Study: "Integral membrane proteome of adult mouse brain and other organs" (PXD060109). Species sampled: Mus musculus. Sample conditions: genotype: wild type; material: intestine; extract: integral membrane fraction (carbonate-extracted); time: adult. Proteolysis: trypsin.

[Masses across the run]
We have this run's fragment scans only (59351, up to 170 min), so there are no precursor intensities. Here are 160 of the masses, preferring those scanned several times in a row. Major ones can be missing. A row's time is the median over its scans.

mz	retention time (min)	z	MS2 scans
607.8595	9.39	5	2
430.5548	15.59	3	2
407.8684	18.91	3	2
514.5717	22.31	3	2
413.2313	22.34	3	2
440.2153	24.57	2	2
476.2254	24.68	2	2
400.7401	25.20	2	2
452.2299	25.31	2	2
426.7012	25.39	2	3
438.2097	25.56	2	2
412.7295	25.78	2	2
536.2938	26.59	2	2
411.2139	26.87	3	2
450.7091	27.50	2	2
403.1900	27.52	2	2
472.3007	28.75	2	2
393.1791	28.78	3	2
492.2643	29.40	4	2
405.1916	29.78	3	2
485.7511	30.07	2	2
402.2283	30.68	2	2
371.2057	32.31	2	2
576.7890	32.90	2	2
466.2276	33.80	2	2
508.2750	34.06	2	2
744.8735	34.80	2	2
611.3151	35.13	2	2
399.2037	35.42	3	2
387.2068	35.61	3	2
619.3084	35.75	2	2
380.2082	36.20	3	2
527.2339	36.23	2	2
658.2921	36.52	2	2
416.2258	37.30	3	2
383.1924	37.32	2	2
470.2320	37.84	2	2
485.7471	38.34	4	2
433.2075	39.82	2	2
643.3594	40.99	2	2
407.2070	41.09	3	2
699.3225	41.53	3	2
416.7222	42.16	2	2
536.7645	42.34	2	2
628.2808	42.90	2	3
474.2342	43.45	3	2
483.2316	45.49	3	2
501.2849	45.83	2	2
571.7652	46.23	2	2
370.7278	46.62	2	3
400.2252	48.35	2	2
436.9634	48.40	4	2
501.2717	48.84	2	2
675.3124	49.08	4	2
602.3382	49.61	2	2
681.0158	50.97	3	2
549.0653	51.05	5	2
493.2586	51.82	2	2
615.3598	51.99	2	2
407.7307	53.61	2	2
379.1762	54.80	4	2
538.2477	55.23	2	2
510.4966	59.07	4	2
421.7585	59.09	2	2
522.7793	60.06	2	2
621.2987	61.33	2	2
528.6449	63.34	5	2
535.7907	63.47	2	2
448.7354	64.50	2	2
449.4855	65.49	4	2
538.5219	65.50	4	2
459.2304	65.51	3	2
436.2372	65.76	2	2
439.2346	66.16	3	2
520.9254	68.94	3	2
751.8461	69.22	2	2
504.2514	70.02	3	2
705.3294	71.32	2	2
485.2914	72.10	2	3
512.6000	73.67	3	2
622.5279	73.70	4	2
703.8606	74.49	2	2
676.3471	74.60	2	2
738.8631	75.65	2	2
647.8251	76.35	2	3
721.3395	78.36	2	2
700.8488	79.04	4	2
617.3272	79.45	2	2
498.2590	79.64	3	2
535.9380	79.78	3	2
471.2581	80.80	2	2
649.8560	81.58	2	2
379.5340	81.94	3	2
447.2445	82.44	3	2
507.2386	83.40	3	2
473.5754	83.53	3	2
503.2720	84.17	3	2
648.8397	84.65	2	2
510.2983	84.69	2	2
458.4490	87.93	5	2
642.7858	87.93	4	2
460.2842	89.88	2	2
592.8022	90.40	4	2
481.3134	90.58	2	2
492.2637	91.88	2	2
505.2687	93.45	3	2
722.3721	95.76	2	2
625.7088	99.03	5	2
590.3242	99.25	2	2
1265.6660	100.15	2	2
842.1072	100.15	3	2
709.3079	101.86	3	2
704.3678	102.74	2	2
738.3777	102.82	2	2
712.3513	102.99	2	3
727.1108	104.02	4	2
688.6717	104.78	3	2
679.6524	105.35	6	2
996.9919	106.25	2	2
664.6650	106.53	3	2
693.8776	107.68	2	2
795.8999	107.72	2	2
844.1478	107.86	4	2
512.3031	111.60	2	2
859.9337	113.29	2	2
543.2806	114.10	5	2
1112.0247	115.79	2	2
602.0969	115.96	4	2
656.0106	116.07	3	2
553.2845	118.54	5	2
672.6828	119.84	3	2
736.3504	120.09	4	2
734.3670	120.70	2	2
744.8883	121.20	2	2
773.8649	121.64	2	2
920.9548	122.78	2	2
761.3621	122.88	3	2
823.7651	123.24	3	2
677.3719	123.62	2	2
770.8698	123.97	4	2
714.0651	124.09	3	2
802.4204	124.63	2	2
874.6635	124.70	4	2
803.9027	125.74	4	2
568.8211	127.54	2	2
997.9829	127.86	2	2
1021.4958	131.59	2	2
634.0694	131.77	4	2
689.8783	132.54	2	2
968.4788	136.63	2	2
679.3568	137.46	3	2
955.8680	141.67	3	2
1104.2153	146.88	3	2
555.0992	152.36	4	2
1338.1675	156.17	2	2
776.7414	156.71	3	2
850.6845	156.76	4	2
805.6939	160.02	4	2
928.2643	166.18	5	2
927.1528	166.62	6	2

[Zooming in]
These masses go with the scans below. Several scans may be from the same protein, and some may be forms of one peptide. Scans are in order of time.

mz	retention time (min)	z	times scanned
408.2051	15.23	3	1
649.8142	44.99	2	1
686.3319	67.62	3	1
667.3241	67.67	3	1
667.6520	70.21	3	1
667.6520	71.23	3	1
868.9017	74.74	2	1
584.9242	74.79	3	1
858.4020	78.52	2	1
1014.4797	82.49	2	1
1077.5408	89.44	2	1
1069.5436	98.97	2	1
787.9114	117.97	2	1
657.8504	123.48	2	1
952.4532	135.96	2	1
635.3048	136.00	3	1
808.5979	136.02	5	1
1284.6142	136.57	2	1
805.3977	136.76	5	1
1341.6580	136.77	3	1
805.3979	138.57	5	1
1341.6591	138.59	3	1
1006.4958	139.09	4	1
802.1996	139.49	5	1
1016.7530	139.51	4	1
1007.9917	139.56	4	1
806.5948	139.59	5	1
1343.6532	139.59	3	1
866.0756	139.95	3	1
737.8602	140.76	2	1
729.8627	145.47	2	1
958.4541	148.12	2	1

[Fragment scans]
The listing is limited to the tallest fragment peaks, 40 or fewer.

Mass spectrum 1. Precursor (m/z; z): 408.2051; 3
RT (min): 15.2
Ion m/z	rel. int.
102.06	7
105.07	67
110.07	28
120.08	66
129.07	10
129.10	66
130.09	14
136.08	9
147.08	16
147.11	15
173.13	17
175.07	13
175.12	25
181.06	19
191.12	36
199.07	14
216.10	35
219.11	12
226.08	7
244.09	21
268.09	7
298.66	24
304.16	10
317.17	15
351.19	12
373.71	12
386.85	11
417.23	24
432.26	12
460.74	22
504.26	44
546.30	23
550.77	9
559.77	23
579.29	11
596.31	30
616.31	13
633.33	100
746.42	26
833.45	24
First choice: SQSSSISNKER (99%)
Assignments: immonium E 102.06 | int. SS-CO 147.08 | int. SS 175.07 | y1 175.12 | b2-NH3 199.07 | b2 216.10 | y2 304.16 | y5^2 317.17 | y6^2 373.71 | y7^2 417.23 | y3 432.26 | y8^2 460.74 | y9^2 504.26 | y4 546.30 | y10-NH3^2 559.77 | y5-NH3 616.31 | y5 633.33 | y6 746.42 | y7 833.45

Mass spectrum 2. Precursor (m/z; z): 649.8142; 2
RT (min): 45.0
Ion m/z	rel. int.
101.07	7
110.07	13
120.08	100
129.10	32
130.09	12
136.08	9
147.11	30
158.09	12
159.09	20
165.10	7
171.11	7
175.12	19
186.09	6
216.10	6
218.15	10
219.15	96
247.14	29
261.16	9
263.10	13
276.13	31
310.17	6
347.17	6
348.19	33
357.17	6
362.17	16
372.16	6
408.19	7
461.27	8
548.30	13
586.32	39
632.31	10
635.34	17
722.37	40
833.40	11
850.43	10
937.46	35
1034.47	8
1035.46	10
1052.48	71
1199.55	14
First choice: VFDSQSSSISNK (99%)
Assignments: immonium Q 101.07 | immonium F 120.08 | y1-H2O 129.10 | y1-NH3 130.09 | y1 147.11 | int. SQ 216.10 | a2 219.15 | b2 247.14 | y2 261.16 | int. FD 263.10 | y3 348.19 | b3 362.17 | y4 461.27 | y5 548.30 | y6 635.34 | y7 722.37 | y8-NH3 833.40 | y8 850.43 | y9 937.46 | y10-H2O 1034.47 | y10-NH3 1035.46 | y10 1052.48 | y11 1199.55

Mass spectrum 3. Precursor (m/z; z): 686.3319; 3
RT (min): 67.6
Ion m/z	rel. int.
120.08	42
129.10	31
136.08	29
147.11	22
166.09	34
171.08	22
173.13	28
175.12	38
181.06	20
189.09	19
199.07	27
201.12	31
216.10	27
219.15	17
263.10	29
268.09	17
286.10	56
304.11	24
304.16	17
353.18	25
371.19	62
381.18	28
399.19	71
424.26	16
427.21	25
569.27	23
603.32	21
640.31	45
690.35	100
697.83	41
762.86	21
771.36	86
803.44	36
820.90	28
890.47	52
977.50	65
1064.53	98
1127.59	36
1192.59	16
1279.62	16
First choice: ESSLVFDSQSSSISNK[Carbamidomethyl]ER (75%); something else (25%)
Assignments: immonium F 120.08 | int. SL-CO 173.13 | y1 175.12 | a2 189.09 | b2-H2O 199.07 | int. SL 201.12 | int. SQ 216.10 | int. FD 263.10 | b3-H2O 286.10 | b3 304.11 | y2 304.16 | b4-H2O 399.19 | y4 603.32 | y11^2 640.31 | y5 690.35 | y12^2 697.83 | y13-NH3^2 762.86 | y13^2 771.36 | y6 803.44 | y14^2 820.90 | y7 890.47 | y8 977.50 | y9 1064.53 | y10 1192.59 | y11 1279.62

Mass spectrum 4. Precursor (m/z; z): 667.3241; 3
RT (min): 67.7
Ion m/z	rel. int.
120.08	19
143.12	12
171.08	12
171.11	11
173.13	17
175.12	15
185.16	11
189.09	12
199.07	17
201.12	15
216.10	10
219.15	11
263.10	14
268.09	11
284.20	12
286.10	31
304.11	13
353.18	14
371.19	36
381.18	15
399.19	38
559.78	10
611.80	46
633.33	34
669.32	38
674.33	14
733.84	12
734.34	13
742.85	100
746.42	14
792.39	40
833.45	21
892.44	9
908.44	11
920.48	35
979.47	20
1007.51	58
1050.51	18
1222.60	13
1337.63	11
Against scan 1, the neutral mass is about 777.36 Da heavier. Shared peaks include that scan's y1, y5, y6 and y7.
First choice: ESSLVFDSQSSSISNKER (99%)
Assignments: immonium F 120.08 | int. SL-CO 173.13 | y1 175.12 | a2 189.09 | b2-H2O 199.07 | int. SL 201.12 | int. SQ 216.10 | int. FD 263.10 | b3-H2O 286.10 | b3 304.11 | b4-H2O 399.19 | y10-NH3^2 559.78 | y11^2 611.80 | y5 633.33 | y12^2 669.32 | y13-H2O^2 733.84 | y13-NH3^2 734.34 | y13^2 742.85 | y6 746.42 | y14^2 792.39 | y7 833.45 | y16^2 892.44 | y8 920.48 | y9 1007.51 | y11 1222.60 | y12 1337.63

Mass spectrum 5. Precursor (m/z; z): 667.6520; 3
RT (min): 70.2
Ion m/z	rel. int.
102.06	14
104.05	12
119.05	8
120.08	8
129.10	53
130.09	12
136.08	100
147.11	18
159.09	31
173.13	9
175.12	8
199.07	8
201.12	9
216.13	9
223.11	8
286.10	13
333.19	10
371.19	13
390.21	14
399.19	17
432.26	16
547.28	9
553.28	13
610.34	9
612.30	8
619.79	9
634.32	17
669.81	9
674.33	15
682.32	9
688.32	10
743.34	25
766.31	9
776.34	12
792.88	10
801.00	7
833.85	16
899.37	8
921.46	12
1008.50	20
Against scan 4, the neutral mass is about 0.98 Da heavier. The peaks in common include scan 4's y1. Shifted by that mass, divided by the ion's charge: that scan's y5 to 634.32, y8 to 921.46, y9 to 1008.50, y11^2 to 612.30, y12^2 to 669.81.
First choice: ESSLVFDSQSSSISN[Deamidated]KER (99%)
Assignments: a1 102.06 | immonium F 120.08 | y1 175.12 | b2-H2O 199.07 | b3-H2O 286.10 | b4-H2O 399.19 | y3 432.26 | y4 547.28 | y11^2 612.30 | y5 634.32 | y12^2 669.81 | y13^2 743.34 | y14^2 792.88 | y8 921.46 | y9 1008.50

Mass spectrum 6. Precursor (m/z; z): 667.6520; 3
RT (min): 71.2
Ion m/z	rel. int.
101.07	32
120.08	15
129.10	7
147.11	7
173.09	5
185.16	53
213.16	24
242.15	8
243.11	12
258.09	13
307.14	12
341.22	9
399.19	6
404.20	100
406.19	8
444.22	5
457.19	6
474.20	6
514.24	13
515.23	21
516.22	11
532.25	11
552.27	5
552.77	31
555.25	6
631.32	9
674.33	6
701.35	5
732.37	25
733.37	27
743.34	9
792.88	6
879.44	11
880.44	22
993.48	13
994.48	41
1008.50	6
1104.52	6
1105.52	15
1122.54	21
First choice: ESSLVFDSQSSSISN[Deamidated]KER (50%); something else (50%)
Assignments: immonium Q 101.07 | immonium F 120.08 | b4-H2O 399.19 | y13^2 743.34 | y14^2 792.88 | y9 1008.50

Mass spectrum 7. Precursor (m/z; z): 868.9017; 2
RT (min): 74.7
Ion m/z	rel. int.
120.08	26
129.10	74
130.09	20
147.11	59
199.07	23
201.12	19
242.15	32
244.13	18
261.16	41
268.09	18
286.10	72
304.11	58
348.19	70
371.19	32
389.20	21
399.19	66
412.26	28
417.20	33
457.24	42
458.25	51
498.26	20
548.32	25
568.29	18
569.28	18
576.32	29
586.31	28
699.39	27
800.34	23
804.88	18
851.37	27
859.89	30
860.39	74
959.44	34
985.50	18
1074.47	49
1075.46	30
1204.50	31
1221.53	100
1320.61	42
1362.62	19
Against scan 2, this peptide measures about 438.17 Da heavier. Recurring here: that scan's y1, y2 and y3. Moved by the same mass: that scan's b3 to 800.34 (b7 here).
First choice: ESSLVFDSQSSSISNK + a sodium ion in place of a proton (+21.982 Da) (site open) (90%)
Assignments: immonium F 120.08 | y1-H2O 129.10 | y1-NH3 130.09 | y1 147.11 | b2-H2O 199.07 | int. SL 201.12 | y2-NH3 244.13 | y2 261.16 | b3-H2O 286.10 | b3 304.11 | y3 348.19 | a4 389.20 | b4-H2O 399.19 | b4 417.20 | b5-H2O 498.26 | b7 800.34 | precursor-H2O^2 859.89 | precursor-NH3^2 860.39 | y10 1074.47 | y11-NH3 1204.50 | y11 1221.53 | y12 1320.61

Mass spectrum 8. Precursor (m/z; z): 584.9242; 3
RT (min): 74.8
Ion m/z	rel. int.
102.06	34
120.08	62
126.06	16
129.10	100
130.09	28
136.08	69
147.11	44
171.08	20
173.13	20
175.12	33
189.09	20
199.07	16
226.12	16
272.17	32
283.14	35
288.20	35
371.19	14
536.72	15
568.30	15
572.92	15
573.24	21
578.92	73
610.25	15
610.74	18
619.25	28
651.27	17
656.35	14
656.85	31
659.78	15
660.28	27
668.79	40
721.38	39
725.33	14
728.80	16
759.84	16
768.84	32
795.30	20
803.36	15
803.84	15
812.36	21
First choice: ESSLVFDSQSSSISNK and a calcium ion in place of two protons (+37.947 Da), position not fixed by the fragments (40%); something else (60%)
Assignments: a1 102.06 | immonium F 120.08 | y1-H2O 129.10 | y1-NH3 130.09 | y1 147.11 | a2 189.09 | b2-H2O 199.07 | y10-H2O^2 536.72 | precursor-H2O^3 578.92 | y11-H2O^2 610.25 | y11-NH3^2 610.74 | y11^2 619.25 | y12-H2O^2 659.78 | y12-NH3^2 660.28 | y12^2 668.79 | y13^2 725.33 | y14-H2O^2 759.84 | y14^2 768.84 | y15-H2O^2 803.36 | y15^2 812.36

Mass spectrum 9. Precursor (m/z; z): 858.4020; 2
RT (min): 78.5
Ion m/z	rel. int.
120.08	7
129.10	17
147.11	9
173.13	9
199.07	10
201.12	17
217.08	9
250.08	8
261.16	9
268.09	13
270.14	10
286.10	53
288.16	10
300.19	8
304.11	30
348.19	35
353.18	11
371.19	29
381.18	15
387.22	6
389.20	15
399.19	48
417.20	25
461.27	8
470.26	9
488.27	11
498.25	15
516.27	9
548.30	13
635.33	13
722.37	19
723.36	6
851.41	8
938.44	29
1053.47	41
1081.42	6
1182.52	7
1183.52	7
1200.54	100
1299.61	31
Against scan 7, the neutral mass is about 21.00 Da lighter. The peaks in common include that scan's b3, b4, y1, y2 and y3. Shifted by that mass: scan 7's y10 to 1053.47, y11 to 1200.54, y12 to 1299.61.
First choice: ESSLVFDSQ[Deamidated]SSSISNK (98%)
Assignments: immonium F 120.08 | y1-H2O 129.10 | y1 147.11 | int. SL-CO 173.13 | b2-H2O 199.07 | int. SL 201.12 | b2 217.08 | y2 261.16 | int. SSL-H2O 270.14 | b3-H2O 286.10 | int. SSL 288.16 | int. SLV 300.19 | b3 304.11 | y3 348.19 | int. SSLV 387.22 | a4 389.20 | b4-H2O 399.19 | b4 417.20 | y4 461.27 | a5 488.27 | b5-H2O 498.25 | b5 516.27 | y5 548.30 | y6 635.33 | y7 722.37 | y8 851.41 | y9 938.44 | y10 1053.47 | y11-H2O 1182.52 | y11-NH3 1183.52 | y11 1200.54 | y12 1299.61

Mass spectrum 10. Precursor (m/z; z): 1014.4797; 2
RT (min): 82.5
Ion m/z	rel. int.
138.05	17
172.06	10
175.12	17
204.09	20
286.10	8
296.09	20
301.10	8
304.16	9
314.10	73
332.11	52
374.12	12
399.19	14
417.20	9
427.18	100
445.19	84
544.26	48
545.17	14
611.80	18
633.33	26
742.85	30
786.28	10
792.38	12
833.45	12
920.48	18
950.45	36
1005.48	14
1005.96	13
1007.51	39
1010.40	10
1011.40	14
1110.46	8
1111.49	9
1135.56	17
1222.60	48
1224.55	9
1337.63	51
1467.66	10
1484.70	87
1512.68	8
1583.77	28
Compared with scan 4, this peptide measures about 27.99 Da heavier. The peaks in common include that scan's y7, y8, y9, y11, y11^2, y12, y13^2 and y14^2. Shifted by that mass: scan 4's b3 to 332.11.
First choice: [Formyl]-ESSLVFDSQSSSISNKER (80%); something else (20%)
Assignments: y1 175.12 | y2 304.16 | b3-H2O 314.10 | b3 332.11 | a4 417.20 | b4-H2O 427.18 | b4 445.19 | b5 544.26 | y11^2 611.80 | y5 633.33 | y13^2 742.85 | y14^2 792.38 | y7 833.45 | y8 920.48 | precursor-H2O^2 1005.48 | precursor-NH3^2 1005.96 | y9 1007.51 | y10 1135.56 | y11 1222.60 | y12 1337.63 | y13-NH3 1467.66 | y13 1484.70 | y14 1583.77

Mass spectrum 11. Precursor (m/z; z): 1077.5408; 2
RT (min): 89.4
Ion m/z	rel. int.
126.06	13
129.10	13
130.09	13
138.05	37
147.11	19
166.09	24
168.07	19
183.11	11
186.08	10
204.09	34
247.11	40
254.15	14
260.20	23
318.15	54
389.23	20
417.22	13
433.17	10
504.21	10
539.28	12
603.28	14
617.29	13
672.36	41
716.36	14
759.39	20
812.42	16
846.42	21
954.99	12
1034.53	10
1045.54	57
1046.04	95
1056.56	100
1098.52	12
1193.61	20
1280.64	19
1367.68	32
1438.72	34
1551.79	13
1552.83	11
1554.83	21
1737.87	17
First choice: VM[Oxidation]AVDALASSHPLSSPADEIK (99%)
Assignments: y1-H2O 129.10 | y1-NH3 130.09 | y1 147.11 | b2-CH4SO 183.11 | b2 247.11 | b3-CH4SO 254.15 | y2 260.20 | b3 318.15 | b4 417.22 | int. M[Oxidation]AVD 433.17 | b6-CH4SO 539.28 | b6 603.28 | y6 672.36 | b7 716.36 | y7 759.39 | y8 846.42 | b11-CH4SO 1034.53 | precursor-CH4SO^2 1045.54 | precursor-CH4SO^2 M+1 1046.04 | y10 1056.56 | b11 1098.52 | y11 1193.61 | y12 1280.64 | y13 1367.68 | y14 1438.72 | y15 1551.79 | y17 1737.87

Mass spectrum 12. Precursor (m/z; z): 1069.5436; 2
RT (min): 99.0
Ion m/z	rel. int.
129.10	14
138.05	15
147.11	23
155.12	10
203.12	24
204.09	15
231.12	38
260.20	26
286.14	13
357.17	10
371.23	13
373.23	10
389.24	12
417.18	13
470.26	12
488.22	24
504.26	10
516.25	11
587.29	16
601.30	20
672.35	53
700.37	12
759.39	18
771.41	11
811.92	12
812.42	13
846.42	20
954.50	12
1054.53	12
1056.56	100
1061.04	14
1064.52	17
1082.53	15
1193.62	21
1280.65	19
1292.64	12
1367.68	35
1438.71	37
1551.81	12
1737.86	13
Compared with scan 11, this peptide measures about 15.99 Da lighter. Shared peaks include that scan's y8, y10, y11, y12, y13, y14, y15 and y17. Moved by the same mass: scan 11's b2 to 231.12, b6 to 587.29, b7 to 700.37, b11 to 1082.53.
First choice: VMAVDALASSHPLSSPADEIK (99%)
Assignments: y1-H2O 129.10 | y1 147.11 | a2 203.12 | b2 231.12 | y2 260.20 | int. AVD 286.14 | int. AVDA 357.17 | y3-H2O 371.23 | y3 389.24 | int. MAVD 417.18 | y4 504.26 | b5 516.25 | b6 587.29 | y6 672.35 | b7 700.37 | y7 759.39 | b8 771.41 | y16^2 811.92 | y16^2 M+1 812.42 | y8 846.42 | y19^2 954.50 | a11 1054.53 | y10 1056.56 | precursor-NH3^2 1061.04 | b11-H2O 1064.52 | b11 1082.53 | y11 1193.62 | y12 1280.65 | y13 1367.68 | y14 1438.71 | y15 1551.81 | y17 1737.86

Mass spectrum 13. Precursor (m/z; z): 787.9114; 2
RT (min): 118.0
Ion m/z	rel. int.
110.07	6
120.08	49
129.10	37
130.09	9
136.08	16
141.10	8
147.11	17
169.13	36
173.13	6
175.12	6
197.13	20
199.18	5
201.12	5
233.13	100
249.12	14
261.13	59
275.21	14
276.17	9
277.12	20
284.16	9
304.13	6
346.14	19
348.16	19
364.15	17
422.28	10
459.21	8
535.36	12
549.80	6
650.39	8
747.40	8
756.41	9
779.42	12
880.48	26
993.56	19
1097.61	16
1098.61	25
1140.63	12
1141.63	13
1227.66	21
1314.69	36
First choice: M[Oxidation]LSSFLTEDLFKK (99%)
Assignments: immonium F 120.08 | y1-H2O 129.10 | y1-NH3 130.09 | y1 147.11 | int. LS-CO 173.13 | b2-CH4SO 197.13 | int. LS 201.12 | a2 233.13 | b2 261.13 | y2 275.21 | int. FK 276.17 | b3-CH4SO 284.16 | b3 348.16 | y3 422.28 | int. LTED 459.21 | y4 535.36 | y5 650.39 | y7 880.48 | y8 993.56 | y9 1140.63 | y9 M+1 1141.63 | y10 1227.66 | y11 1314.69

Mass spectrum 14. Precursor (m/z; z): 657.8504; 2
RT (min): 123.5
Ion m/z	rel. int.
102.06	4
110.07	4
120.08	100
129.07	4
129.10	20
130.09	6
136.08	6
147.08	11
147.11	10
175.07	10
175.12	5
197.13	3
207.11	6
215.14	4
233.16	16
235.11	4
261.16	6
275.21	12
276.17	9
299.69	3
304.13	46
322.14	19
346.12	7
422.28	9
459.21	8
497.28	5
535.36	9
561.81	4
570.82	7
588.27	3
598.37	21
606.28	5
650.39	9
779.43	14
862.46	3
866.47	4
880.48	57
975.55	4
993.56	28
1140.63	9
Compared with scan 13, this peptide measures about 260.12 Da lighter. The peaks in common include scan 13's y1, y2, y3, y4, y5, y7, y8 and y9.
First choice: SSFLTEDLFKK (99%)
Assignments: immonium E 102.06 | immonium F 120.08 | y1-H2O 129.10 | y1-NH3 130.09 | a2 147.08 | y1 147.11 | b2 175.07 | int. LT-H2O 197.13 | int. SF-CO 207.11 | int. LT 215.14 | int. FL-CO 233.16 | int. SF 235.11 | int. FL 261.16 | y2 275.21 | int. FK 276.17 | b3-H2O 304.13 | b3 322.14 | int. TED 346.12 | y3 422.28 | int. LTED 459.21 | y8^2 497.28 | y4 535.36 | y9-H2O^2 561.81 | y9^2 570.82 | y5 650.39 | y6 779.43 | y7-H2O 862.46 | y7 880.48 | y8-H2O 975.55 | y8 993.56 | y9 1140.63

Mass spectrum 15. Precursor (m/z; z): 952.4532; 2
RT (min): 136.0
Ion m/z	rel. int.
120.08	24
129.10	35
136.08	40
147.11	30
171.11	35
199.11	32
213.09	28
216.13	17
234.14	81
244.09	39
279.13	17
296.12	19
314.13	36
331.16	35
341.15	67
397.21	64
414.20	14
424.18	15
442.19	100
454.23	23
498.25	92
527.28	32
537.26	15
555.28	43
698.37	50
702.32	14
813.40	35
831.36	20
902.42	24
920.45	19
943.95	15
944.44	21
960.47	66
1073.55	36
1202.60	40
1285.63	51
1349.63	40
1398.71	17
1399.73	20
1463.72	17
First choice: TPDQIM[Oxidation]ELFDSITYSK (99%)
Assignments: immonium F 120.08 | y1-H2O 129.10 | immonium Y 136.08 | y1 147.11 | a2 171.11 | b2 199.11 | int. PD 213.09 | y2-H2O 216.13 | y2 234.14 | int. DQ 244.09 | b3-H2O 296.12 | b3 314.13 | int. PDQ 341.15 | y3 397.21 | a4 414.20 | b4-H2O 424.18 | b4 442.19 | int. PDQI 454.23 | y4 498.25 | a5 527.28 | b5-H2O 537.26 | b5 555.28 | y6 698.37 | b6 702.32 | y7 813.40 | b7 831.36 | precursor-CH4SO^2 920.45 | precursor-NH3^2 943.95 | b8 944.44 | y8 960.47 | y9 1073.55 | y10 1202.60 | y11-CH4SO 1285.63 | y11 1349.63 | y12-CH4SO 1398.71

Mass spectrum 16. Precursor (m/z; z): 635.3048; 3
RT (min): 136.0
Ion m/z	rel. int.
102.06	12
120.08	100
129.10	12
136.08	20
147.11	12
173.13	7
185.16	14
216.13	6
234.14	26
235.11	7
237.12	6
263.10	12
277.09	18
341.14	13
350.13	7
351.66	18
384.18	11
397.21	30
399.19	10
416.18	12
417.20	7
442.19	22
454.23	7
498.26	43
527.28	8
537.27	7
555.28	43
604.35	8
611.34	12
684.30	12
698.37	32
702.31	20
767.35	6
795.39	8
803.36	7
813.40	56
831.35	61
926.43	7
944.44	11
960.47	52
The same neutral mass as scan 15, in a different charge state and at about the same time. The peaks in common include that scan's b8, y1, y2, y3, y4, y6, y7 and y8.
First choice: TPDQIM[Oxidation]ELFDSITYSK (98%)
Assignments: immonium E 102.06 | immonium F 120.08 | y1-H2O 129.10 | immonium Y 136.08 | y1 147.11 | y2-H2O 216.13 | y2 234.14 | int. FD-CO 235.11 | int. FD 263.10 | int. M[Oxidation]E 277.09 | int. PDQ 341.14 | int. FDS 350.13 | y3 397.21 | int. DSIT 417.20 | b4 442.19 | int. PDQI 454.23 | y4 498.26 | a5 527.28 | b5-H2O 537.27 | b5 555.28 | y5 611.34 | b6-H2O 684.30 | y6 698.37 | b6 702.31 | b7-CH4SO 767.35 | y7-H2O 795.39 | a7 803.36 | y7 813.40 | b7 831.35 | b8-H2O 926.43 | b8 944.44 | y8 960.47

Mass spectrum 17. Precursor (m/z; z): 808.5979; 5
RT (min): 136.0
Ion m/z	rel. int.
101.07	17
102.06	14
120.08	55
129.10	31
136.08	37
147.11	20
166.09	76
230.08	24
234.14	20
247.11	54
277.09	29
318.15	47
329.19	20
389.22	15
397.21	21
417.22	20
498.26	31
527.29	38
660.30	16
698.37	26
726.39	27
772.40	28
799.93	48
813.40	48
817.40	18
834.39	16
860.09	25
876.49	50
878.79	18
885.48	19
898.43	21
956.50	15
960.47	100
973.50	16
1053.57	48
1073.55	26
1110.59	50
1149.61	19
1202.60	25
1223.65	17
Compared with scan 11, this peptide measures about 1884.89 Da heavier. The peaks in common include that scan's b2, b3, b4 and y1.
First choice: VM[Oxidation]AVDALASSHPLSSPADEIKTPDQIM[Oxidation]ELFDSITYSK (90%)
Assignments: immonium Q 101.07 | immonium E 102.06 | immonium F 120.08 | y1-H2O 129.10 | immonium Y 136.08 | y1 147.11 | y2 234.14 | b2 247.11 | int. M[Oxidation]E 277.09 | b3 318.15 | a4 389.22 | y3 397.21 | b4 417.22 | y4 498.26 | y6 698.37 | y7 813.40 | y8 960.47 | y9 1073.55 | y10 1202.60

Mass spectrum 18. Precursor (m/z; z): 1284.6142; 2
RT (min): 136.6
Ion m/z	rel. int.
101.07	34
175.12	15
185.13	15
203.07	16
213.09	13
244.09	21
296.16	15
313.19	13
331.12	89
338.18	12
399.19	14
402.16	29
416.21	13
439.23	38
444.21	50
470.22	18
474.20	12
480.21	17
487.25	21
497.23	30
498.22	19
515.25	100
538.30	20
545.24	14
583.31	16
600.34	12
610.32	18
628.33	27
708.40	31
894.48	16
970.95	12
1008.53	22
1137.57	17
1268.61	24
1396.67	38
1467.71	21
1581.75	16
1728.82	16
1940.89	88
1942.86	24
First choice: SDQIALPDFNAGAMENWGLVTYR (99%)
Assignments: immonium Q 101.07 | y1 175.12 | int. IA 185.13 | b2 203.07 | int. PD 213.09 | int. DQ 244.09 | int. QIA 313.19 | b3 331.12 | y2 338.18 | a4 416.21 | y3 439.23 | b4 444.21 | int. PDFN 474.20 | a5 487.25 | b5-H2O 497.23 | b5-NH3 498.22 | b5 515.25 | y4 538.30 | int. PDFNA 545.24 | a6 600.34 | b6-H2O 610.32 | b6 628.33 | y6 708.40 | y7 894.48 | y17^2 970.95 | y8 1008.53 | y9 1137.57 | y10 1268.61 | y12 1396.67 | y13 1467.71 | y14 1581.75 | y15 1728.82 | y17 1940.89

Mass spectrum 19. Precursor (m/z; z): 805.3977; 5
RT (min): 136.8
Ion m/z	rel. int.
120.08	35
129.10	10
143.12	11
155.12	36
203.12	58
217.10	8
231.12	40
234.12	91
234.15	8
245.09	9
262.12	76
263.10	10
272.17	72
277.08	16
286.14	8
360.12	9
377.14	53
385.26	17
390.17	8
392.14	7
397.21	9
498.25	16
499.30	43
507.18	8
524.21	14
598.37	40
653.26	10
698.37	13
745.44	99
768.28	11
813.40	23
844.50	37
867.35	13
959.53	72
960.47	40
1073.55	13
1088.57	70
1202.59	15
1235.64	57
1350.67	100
Against scan 17, the neutral mass is about 16.00 Da lighter. Recurring here: scan 17's y2, y3, y4, y6, y7, y8, y9 and y10. Shifted by that mass: scan 17's b2 to 231.12.
First choice: VMAVDALASSHPLSSPADEIKTPDQIM[Oxidation]ELFDSITYSK (90%)
Assignments: immonium F 120.08 | y1-H2O 129.10 | a2 203.12 | b2 231.12 | y2 234.15 | int. AVD 286.14 | int. IM[Oxidation]E 390.17 | y3 397.21 | y4 498.25 | y6 698.37 | y7 813.40 | y8 960.47 | y9 1073.55 | y10 1202.59

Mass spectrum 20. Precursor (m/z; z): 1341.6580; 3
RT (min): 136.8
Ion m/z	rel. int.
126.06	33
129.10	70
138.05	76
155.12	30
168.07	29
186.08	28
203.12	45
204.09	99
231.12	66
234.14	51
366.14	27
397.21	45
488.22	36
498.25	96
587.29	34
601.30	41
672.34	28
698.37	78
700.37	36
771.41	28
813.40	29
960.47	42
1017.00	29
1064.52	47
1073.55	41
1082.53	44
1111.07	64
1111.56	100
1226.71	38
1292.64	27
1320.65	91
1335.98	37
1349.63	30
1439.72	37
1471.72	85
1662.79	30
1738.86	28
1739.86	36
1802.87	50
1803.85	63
The same neutral mass as scan 19, in a different charge state and at about the same time. The peaks in common include that scan's b2, y2, y3, y4, y6, y7, y8 and y9.
First choice: VMAVDALASSHPLSSPADEIKTPDQIM[Oxidation]ELFDSITYSK (90%)
Assignments: y1-H2O 129.10 | a2 203.12 | b2 231.12 | y2 234.14 | y3 397.21 | y4 498.25 | b6 587.29 | y6 698.37 | b7 700.37 | b8 771.41 | y7 813.40 | y8 960.47 | b11-H2O 1064.52 | y9 1073.55 | b11 1082.53 | b22^2 1111.07 | precursor-NH3^3 1335.98 | y11 1349.63 | y15-CH4SO 1738.86 | y15-CH4SO M+1 1739.86 | y15 1802.87

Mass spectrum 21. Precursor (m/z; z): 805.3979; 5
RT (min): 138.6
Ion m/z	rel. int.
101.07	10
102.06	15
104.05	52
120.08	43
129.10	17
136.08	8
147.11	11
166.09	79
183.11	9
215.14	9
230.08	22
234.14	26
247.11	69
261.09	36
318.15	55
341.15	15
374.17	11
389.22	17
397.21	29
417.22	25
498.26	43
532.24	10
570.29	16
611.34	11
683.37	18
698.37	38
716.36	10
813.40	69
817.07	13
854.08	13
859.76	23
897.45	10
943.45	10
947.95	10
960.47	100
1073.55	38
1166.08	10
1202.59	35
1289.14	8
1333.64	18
The same neutral mass as scan 20, in a different charge state, but 2 min later. A modification may sit on another residue here, which would move the fragments between the two sites. Shared peaks include scan 20's y2, y3, y4, y6, y7, y8 and y9.
First choice: VM[Oxidation]AVDALASSHPLSSPADEIKTPDQIMELFDSITYSK (99%)
Assignments: immonium Q 101.07 | immonium E 102.06 | immonium M 104.05 | immonium F 120.08 | y1-H2O 129.10 | immonium Y 136.08 | y1 147.11 | b2-CH4SO 183.11 | int. IT 215.14 | y2 234.14 | b2 247.11 | int. ME 261.09 | b3 318.15 | int. PDQ 341.15 | int. IME 374.17 | a4 389.22 | y3 397.21 | b4 417.22 | y4 498.26 | b5 532.24 | y5 611.34 | y6 698.37 | b7 716.36 | y7 813.40 | b24^3 817.07 | b25^3 859.76 | b26^3 897.45 | b19^2 947.95 | y8 960.47 | y9 1073.55 | y10 1202.59 | b25^2 1289.14 | y11 1333.64

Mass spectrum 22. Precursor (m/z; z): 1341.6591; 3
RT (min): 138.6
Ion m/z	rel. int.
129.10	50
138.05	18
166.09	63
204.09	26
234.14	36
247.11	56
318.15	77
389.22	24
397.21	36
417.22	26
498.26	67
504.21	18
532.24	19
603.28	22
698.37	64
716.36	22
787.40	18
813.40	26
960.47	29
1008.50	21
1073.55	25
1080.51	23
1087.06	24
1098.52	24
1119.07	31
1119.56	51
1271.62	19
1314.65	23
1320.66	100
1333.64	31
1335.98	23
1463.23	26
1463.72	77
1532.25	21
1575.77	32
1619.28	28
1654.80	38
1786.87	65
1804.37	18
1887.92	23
Same neutral mass as scan 21, in a different charge state and at about the same time. The peaks in common include scan 21's y2, y3, y4, y6, y7, y8, y9 and y11.
First choice: VM[Oxidation]AVDALASSHPLSSPADEIKTPDQIMELFDSITYSK (99%)
Assignments: y1-H2O 129.10 | y2 234.14 | b2 247.11 | b3 318.15 | a4 389.22 | y3 397.21 | b4 417.22 | y4 498.26 | b5 532.24 | b6 603.28 | y6 698.37 | b7 716.36 | b8 787.40 | y7 813.40 | y8 960.47 | y17^2 1008.50 | y9 1073.55 | b11-H2O 1080.51 | b11 1098.52 | b22^2 1119.07 | b22^2 M+1 1119.56 | y23^2 1314.65 | y11 1333.64 | precursor-NH3^3 1335.98 | y26^2 1463.23 | y26^2 M+1 1463.72 | b29^2 1532.25 | b31-NH3^2 1654.80 | y15 1786.87

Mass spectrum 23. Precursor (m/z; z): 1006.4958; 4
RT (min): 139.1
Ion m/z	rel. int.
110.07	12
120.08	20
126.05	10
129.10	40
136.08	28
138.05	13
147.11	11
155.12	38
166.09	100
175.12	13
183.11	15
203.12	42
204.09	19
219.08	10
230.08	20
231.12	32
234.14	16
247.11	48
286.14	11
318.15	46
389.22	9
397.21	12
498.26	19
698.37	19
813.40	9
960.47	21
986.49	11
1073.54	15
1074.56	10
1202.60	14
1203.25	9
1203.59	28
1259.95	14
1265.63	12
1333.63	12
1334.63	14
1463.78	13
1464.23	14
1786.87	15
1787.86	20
Same neutral mass as scan 21, at another charge. The peaks in common include scan 21's y3, y4, y6, y7, y8, y9, y10 and y11.
First choice: VM[Oxidation]AVDALASSHPLSSPADEIKTPDQIMELFDSITYSK (90%)
Assignments: immonium H 110.07 | immonium F 120.08 | y1-H2O 129.10 | immonium Y 136.08 | y1 147.11 | b2-CH4SO 183.11 | y2 234.14 | b2 247.11 | int. AVD 286.14 | b3 318.15 | y3 397.21 | y4 498.26 | y6 698.37 | y7 813.40 | y8 960.47 | y9 1073.54 | y10 1202.60 | y11 1333.63 | y11 M+1 1334.63 | y15 1786.87

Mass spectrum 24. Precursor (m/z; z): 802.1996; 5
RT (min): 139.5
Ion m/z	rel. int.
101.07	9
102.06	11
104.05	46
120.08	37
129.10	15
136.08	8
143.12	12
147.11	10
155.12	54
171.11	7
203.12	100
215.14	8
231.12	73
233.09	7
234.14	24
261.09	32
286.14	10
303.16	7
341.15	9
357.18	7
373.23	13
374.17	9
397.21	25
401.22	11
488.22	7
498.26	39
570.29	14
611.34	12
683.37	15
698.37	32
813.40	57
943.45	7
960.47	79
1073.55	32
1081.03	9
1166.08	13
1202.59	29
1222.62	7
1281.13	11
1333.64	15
Compared with scan 19, this peptide measures about 15.99 Da lighter. Shared peaks include scan 19's y2, y3, y4, y6, y7, y8, y9 and y10.
First choice: VMAVDALASSHPLSSPADEIKTPDQIMELFDSITYSK (90%)
Assignments: immonium Q 101.07 | immonium E 102.06 | immonium M 104.05 | immonium F 120.08 | y1-H2O 129.10 | immonium Y 136.08 | int. AV-CO 143.12 | y1 147.11 | int. AV 171.11 | a2 203.12 | int. IT 215.14 | b2 231.12 | int. ME-CO 233.09 | y2 234.14 | int. ME 261.09 | int. AVD 286.14 | int. PDQ 341.15 | int. DQI 357.18 | a4 373.23 | int. IME 374.17 | y3 397.21 | b4 401.22 | int. DQIM 488.22 | y4 498.26 | y5 611.34 | y6 698.37 | y7 813.40 | y8 960.47 | y9 1073.55 | y10 1202.59 | b25^2 1281.13 | y11 1333.64

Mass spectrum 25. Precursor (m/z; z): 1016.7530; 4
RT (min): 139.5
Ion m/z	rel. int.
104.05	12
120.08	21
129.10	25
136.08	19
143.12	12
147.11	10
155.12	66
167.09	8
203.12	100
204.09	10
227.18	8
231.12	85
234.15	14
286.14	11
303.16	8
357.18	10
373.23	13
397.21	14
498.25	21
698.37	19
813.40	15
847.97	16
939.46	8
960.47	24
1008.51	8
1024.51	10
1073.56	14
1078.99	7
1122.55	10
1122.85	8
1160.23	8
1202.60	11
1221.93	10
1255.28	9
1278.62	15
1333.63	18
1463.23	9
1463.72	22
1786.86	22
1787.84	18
First choice: VMAVDALASSH[Carbamidomethyl]PLSSPADEIKTPDQIMELFDSITYSK (25%); something else (75%)
Assignments: immonium M 104.05 | immonium F 120.08 | y1-H2O 129.10 | immonium Y 136.08 | y1 147.11 | a2 203.12 | b2 231.12 | y2 234.15 | int. AVD 286.14 | int. DQI 357.18 | y3 397.21 | y4 498.25 | y6 698.37 | y7 813.40 | y8 960.47 | y17^2 1008.51 | y9 1073.56 | y10 1202.60 | y33^3 1221.93 | y35^3 1278.62 | y11 1333.63 | y26^2 1463.23 | y15 1786.86

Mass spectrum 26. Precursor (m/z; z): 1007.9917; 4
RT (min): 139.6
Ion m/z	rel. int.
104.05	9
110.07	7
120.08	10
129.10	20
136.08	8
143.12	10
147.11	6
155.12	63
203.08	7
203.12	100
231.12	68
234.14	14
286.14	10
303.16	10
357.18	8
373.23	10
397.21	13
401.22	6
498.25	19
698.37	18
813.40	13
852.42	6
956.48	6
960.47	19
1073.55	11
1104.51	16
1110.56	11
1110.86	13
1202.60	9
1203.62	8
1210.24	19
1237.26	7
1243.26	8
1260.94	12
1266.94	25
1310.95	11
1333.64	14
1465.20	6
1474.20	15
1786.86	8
First choice: VMAVDALASSHPLSSPADEIKTPDQIMELFDSITYSK with a sodium ion in place of a proton (+21.982 Da); the site is not settled (40%); something else (60%)
Assignments: immonium M 104.05 | immonium H 110.07 | immonium F 120.08 | y1-H2O 129.10 | immonium Y 136.08 | y1 147.11 | int. MA 203.08 | a2 203.12 | b2 231.12 | y2 234.14 | int. DQI 357.18 | a4 373.23 | y3 397.21 | b4 401.22 | y4 498.25 | y6 698.37 | y7 813.40 | y8 960.47 | y9 1073.55 | b11 1104.51 | y10 1202.60 | y33^3 1210.24 | y34^3 1243.26 | y35^3 1266.94 | y11 1333.64 | y15 1786.86

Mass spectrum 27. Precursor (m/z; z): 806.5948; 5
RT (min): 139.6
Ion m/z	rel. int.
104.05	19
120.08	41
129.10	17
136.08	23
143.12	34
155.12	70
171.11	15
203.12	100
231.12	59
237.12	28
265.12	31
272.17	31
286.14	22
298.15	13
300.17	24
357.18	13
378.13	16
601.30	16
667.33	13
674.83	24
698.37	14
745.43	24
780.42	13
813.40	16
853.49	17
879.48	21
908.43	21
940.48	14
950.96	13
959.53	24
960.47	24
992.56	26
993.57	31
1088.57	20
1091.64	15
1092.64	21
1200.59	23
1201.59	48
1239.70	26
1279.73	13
First choice: VMAVDALASSHPLSSPADEIKTPDQIMELFDSITYSK with a sodium ion in place of a proton (+21.982 Da); the site is not settled (40%); something else (60%)
Assignments: immonium M 104.05 | immonium F 120.08 | y1-H2O 129.10 | immonium Y 136.08 | a2 203.12 | b2 231.12 | int. AVD 286.14 | int. AVDA 357.18 | y11^2 667.33 | y6 698.37 | y7 813.40 | y8 960.47

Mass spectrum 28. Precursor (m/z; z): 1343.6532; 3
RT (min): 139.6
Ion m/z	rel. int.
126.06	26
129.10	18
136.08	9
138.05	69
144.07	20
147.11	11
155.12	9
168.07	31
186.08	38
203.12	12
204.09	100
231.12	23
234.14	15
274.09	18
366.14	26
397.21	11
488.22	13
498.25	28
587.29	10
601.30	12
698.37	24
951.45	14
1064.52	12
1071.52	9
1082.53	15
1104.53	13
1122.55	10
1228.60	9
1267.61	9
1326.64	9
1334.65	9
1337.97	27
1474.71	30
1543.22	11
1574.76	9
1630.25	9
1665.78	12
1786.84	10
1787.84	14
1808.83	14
First choice: VMAVDALASSHPLSSPADEIKTPDQIMELFDSITYSK with a sodium ion in place of a proton (+21.982 Da); the site is not settled (40%); something else (60%)
Assignments: y1-H2O 129.10 | immonium Y 136.08 | y1 147.11 | a2 203.12 | b2 231.12 | y2 234.14 | y3 397.21 | int. DQIM 488.22 | y4 498.25 | b6 587.29 | y6 698.37 | b11-H2O 1064.52 | b21^2 1071.52 | b11 1082.53 | precursor-NH3^3 1337.97 | y13 1574.76 | y15 1786.84 | y15 M+1 1787.84

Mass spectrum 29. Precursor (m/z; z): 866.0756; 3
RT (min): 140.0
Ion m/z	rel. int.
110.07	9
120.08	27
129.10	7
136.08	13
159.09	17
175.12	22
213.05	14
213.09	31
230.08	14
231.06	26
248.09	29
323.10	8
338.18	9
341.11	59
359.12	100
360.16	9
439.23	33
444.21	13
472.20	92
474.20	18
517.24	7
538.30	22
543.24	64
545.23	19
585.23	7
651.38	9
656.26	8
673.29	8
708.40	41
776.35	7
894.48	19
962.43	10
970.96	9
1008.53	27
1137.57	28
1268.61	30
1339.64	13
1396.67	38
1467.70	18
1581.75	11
Against scan 18, this peptide measures about 27.99 Da heavier. The peaks in common include scan 18's y7, y8, y9, y10, y12, y13, y14 and y17^2. Shifted by that mass: that scan's b2 to 231.06, b3 to 359.12, b4 to 472.20, b5 to 543.24.
First choice: [Formyl]-SDQIALPDFNAGAMENWGLVTYR (80%); S[Formyl]DQIALPDFNAGAMENWGLVTYR (5%)
The fragments leave the site open.
Assignments, assuming the first: immonium F 120.08 | immonium Y 136.08 | immonium W 159.09 | y1 175.12 | b2-H2O 213.05 | int. PD 213.09 | b2 231.06 | y2 338.18 | b3-H2O 341.11 | b3 359.12 | y3 439.23 | a4 444.21 | b4 472.20 | int. PDFN 474.20 | y4 538.30 | b5 543.24 | int. PDFNA 545.23 | y5 651.38 | y6 708.40 | y7 894.48 | y17-NH3^2 962.43 | y17^2 970.96 | y8 1008.53 | y9 1137.57 | y10 1268.61 | y11 1339.64 | y12 1396.67 | y13 1467.70 | y14 1581.75

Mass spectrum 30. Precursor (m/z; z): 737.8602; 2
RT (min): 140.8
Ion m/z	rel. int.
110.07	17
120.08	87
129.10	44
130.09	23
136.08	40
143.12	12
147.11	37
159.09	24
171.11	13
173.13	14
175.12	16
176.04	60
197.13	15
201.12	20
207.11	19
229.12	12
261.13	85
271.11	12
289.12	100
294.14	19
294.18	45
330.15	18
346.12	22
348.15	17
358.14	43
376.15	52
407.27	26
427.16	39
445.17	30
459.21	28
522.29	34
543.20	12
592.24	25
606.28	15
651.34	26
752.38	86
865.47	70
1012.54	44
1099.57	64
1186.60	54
First choice: [Formyl]-M[Oxidation]LSSFLTEDLFK (90%)
Assignments: immonium F 120.08 | y1-H2O 129.10 | y1-NH3 130.09 | y1 147.11 | int. LS-CO 173.13 | b1 176.04 | int. LS 201.12 | int. DL 229.12 | a2 261.13 | b2-H2O 271.11 | b2 289.12 | y2 294.18 | int. TED 346.12 | b3-H2O 358.14 | b3 376.15 | y3 407.27 | b4-H2O 445.17 | int. LTED 459.21 | y4 522.29 | b5-H2O 592.24 | y5 651.34 | y6 752.38 | y7 865.47 | y8 1012.54 | y9 1099.57 | y10 1186.60

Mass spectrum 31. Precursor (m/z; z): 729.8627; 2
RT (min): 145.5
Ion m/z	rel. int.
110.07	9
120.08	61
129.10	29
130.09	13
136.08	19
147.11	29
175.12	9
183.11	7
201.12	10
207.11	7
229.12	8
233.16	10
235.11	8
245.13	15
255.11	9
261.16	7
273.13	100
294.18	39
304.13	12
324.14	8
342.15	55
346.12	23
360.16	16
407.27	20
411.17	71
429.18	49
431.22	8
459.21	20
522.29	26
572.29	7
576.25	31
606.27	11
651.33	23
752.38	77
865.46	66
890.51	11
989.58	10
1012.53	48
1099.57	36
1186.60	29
Against scan 30, the neutral mass is about 15.99 Da lighter. The peaks in common include scan 30's y3, y4, y5, y6, y7, y8, y9 and y10. Moved by the same mass: that scan's b2 to 273.13, b3 to 360.16.
First choice: [Formyl]-MLSSFLTEDLFK (90%)
Assignments: immonium F 120.08 | y1-H2O 129.10 | y1-NH3 130.09 | y1 147.11 | int. LS-H2O 183.11 | int. LS 201.12 | int. SF-CO 207.11 | int. DL 229.12 | int. FL-CO 233.16 | int. SF 235.11 | a2 245.13 | b2-H2O 255.11 | int. FL 261.16 | b2 273.13 | y2 294.18 | b3-H2O 342.15 | int. TED 346.12 | b3 360.16 | y3 407.27 | b4-H2O 429.18 | int. LTED 459.21 | y4 522.29 | b5-H2O 576.25 | y5 651.33 | y6 752.38 | y7 865.46 | y8 1012.53 | y9 1099.57 | y10 1186.60

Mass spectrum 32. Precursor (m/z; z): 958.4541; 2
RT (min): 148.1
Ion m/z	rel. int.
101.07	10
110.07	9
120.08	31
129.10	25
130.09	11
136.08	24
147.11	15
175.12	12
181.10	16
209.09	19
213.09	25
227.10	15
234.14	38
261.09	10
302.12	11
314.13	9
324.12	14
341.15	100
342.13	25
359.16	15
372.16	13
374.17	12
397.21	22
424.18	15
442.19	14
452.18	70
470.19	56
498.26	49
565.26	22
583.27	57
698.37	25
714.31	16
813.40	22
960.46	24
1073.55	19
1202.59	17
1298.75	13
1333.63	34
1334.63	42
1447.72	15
First choice: [Formyl]-TPDQIMELFDSITYSK (45%); T[Formyl]PDQIMELFDSITYSK (40%); something else (15%)
The fragments leave the site open.
Assignments, assuming the first: immonium Q 101.07 | immonium F 120.08 | y1-H2O 129.10 | y1-NH3 130.09 | immonium Y 136.08 | y1 147.11 | b2-H2O 209.09 | int. PD 213.09 | b2 227.10 | y2 234.14 | int. ME 261.09 | a3 314.13 | b3-H2O 324.12 | int. PDQ 341.15 | b3 342.13 | int. IME 374.17 | y3 397.21 | a4 442.19 | b4-H2O 452.18 | b4 470.19 | y4 498.26 | b5-H2O 565.26 | b5 583.27 | y6 698.37 | b6 714.31 | y7 813.40 | y8 960.46 | y9 1073.55 | y10 1202.59 | y11 1333.63 | y11 M+1 1334.63

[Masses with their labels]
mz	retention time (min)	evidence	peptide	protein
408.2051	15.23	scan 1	SQSSSISNKER	Anpep
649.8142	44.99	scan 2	VFDSQSSSISNK	Anpep
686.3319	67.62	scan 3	ESSLVFDSQSSSISNK[Carbamidomethyl]ER (uncertain)	Anpep, if the peptide is right
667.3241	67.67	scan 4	ESSLVFDSQSSSISNKER	Anpep
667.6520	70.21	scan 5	ESSLVFDSQSSSISN[Deamidated]KER	Anpep
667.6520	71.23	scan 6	ESSLVFDSQSSSISN[Deamidated]KER (only a guess)	Anpep, if the peptide is right
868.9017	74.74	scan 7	ESSLVFDSQSSSISNK + a sodium ion in place of a proton (+21.982 Da) (site open)	Anpep
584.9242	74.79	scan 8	ESSLVFDSQSSSISNK, carrying a calcium ion in place of two protons (+37.947 Da) at an undetermined site (only a guess)	Anpep, if the peptide is right
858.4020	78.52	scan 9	ESSLVFDSQ[Deamidated]SSSISNK	Anpep
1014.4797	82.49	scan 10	[Formyl]-ESSLVFDSQSSSISNKER (uncertain)	Anpep, if the peptide is right
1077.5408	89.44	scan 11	VM[Oxidation]AVDALASSHPLSSPADEIK	Anpep
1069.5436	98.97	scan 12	VMAVDALASSHPLSSPADEIK	Anpep
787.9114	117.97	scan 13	M[Oxidation]LSSFLTEDLFKK	Anpep
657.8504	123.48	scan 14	SSFLTEDLFKK	Anpep
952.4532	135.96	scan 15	TPDQIM[Oxidation]ELFDSITYSK	Anpep
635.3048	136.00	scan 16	TPDQIM[Oxidation]ELFDSITYSK	Anpep
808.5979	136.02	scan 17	VM[Oxidation]AVDALASSHPLSSPADEIKTPDQIM[Oxidation]ELFDSITYSK	Anpep
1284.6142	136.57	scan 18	SDQIALPDFNAGAMENWGLVTYR	Anpep
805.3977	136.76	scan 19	VMAVDALASSHPLSSPADEIKTPDQIM[Oxidation]ELFDSITYSK	Anpep
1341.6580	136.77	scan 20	VMAVDALASSHPLSSPADEIKTPDQIM[Oxidation]ELFDSITYSK	Anpep
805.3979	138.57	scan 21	VM[Oxidation]AVDALASSHPLSSPADEIKTPDQIMELFDSITYSK	Anpep
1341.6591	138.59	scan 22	VM[Oxidation]AVDALASSHPLSSPADEIKTPDQIMELFDSITYSK	Anpep
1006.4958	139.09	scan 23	VM[Oxidation]AVDALASSHPLSSPADEIKTPDQIMELFDSITYSK	Anpep
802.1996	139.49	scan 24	VMAVDALASSHPLSSPADEIKTPDQIMELFDSITYSK	Anpep
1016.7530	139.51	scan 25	VMAVDALASSH[Carbamidomethyl]PLSSPADEIKTPDQIMELFDSITYSK (only a guess)	Anpep, if the peptide is right
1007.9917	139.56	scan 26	VMAVDALASSHPLSSPADEIKTPDQIMELFDSITYSK with a sodium ion in place of a proton (+21.982 Da) (unlocalised) (only a guess)	Anpep, if the peptide is right
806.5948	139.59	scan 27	VMAVDALASSHPLSSPADEIKTPDQIMELFDSITYSK plus a sodium ion in place of a proton (+21.982 Da), site not determined (only a guess)	Anpep, if the peptide is right
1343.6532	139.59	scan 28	VMAVDALASSHPLSSPADEIKTPDQIMELFDSITYSK with a sodium ion in place of a proton (+21.982 Da); the site is not settled (only a guess)	Anpep, if the peptide is right
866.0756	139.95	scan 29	[Formyl]-SDQIALPDFNAGAMENWGLVTYR (site uncertain)	Anpep
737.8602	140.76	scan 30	[Formyl]-M[Oxidation]LSSFLTEDLFK	Anpep
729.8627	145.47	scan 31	[Formyl]-MLSSFLTEDLFK	Anpep
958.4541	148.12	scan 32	[Formyl]-TPDQIMELFDSITYSK (site uncertain)	Anpep

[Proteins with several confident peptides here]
- Scans 1, 2, 4, 5, 7, 9, 11, 12, 13, 14, 15, 16, 17, 18, 19, 20, 21, 22, 23, 24, 29, 30, 31 and 32: 11 peptides of Aminopeptidase N (Anpep, P97449). These scans cover residues 340-380, 442-478 and 485-497 of its 966 residues. Scans 3, 6, 8, 10, 25, 26, 27 and 28 may belong here too.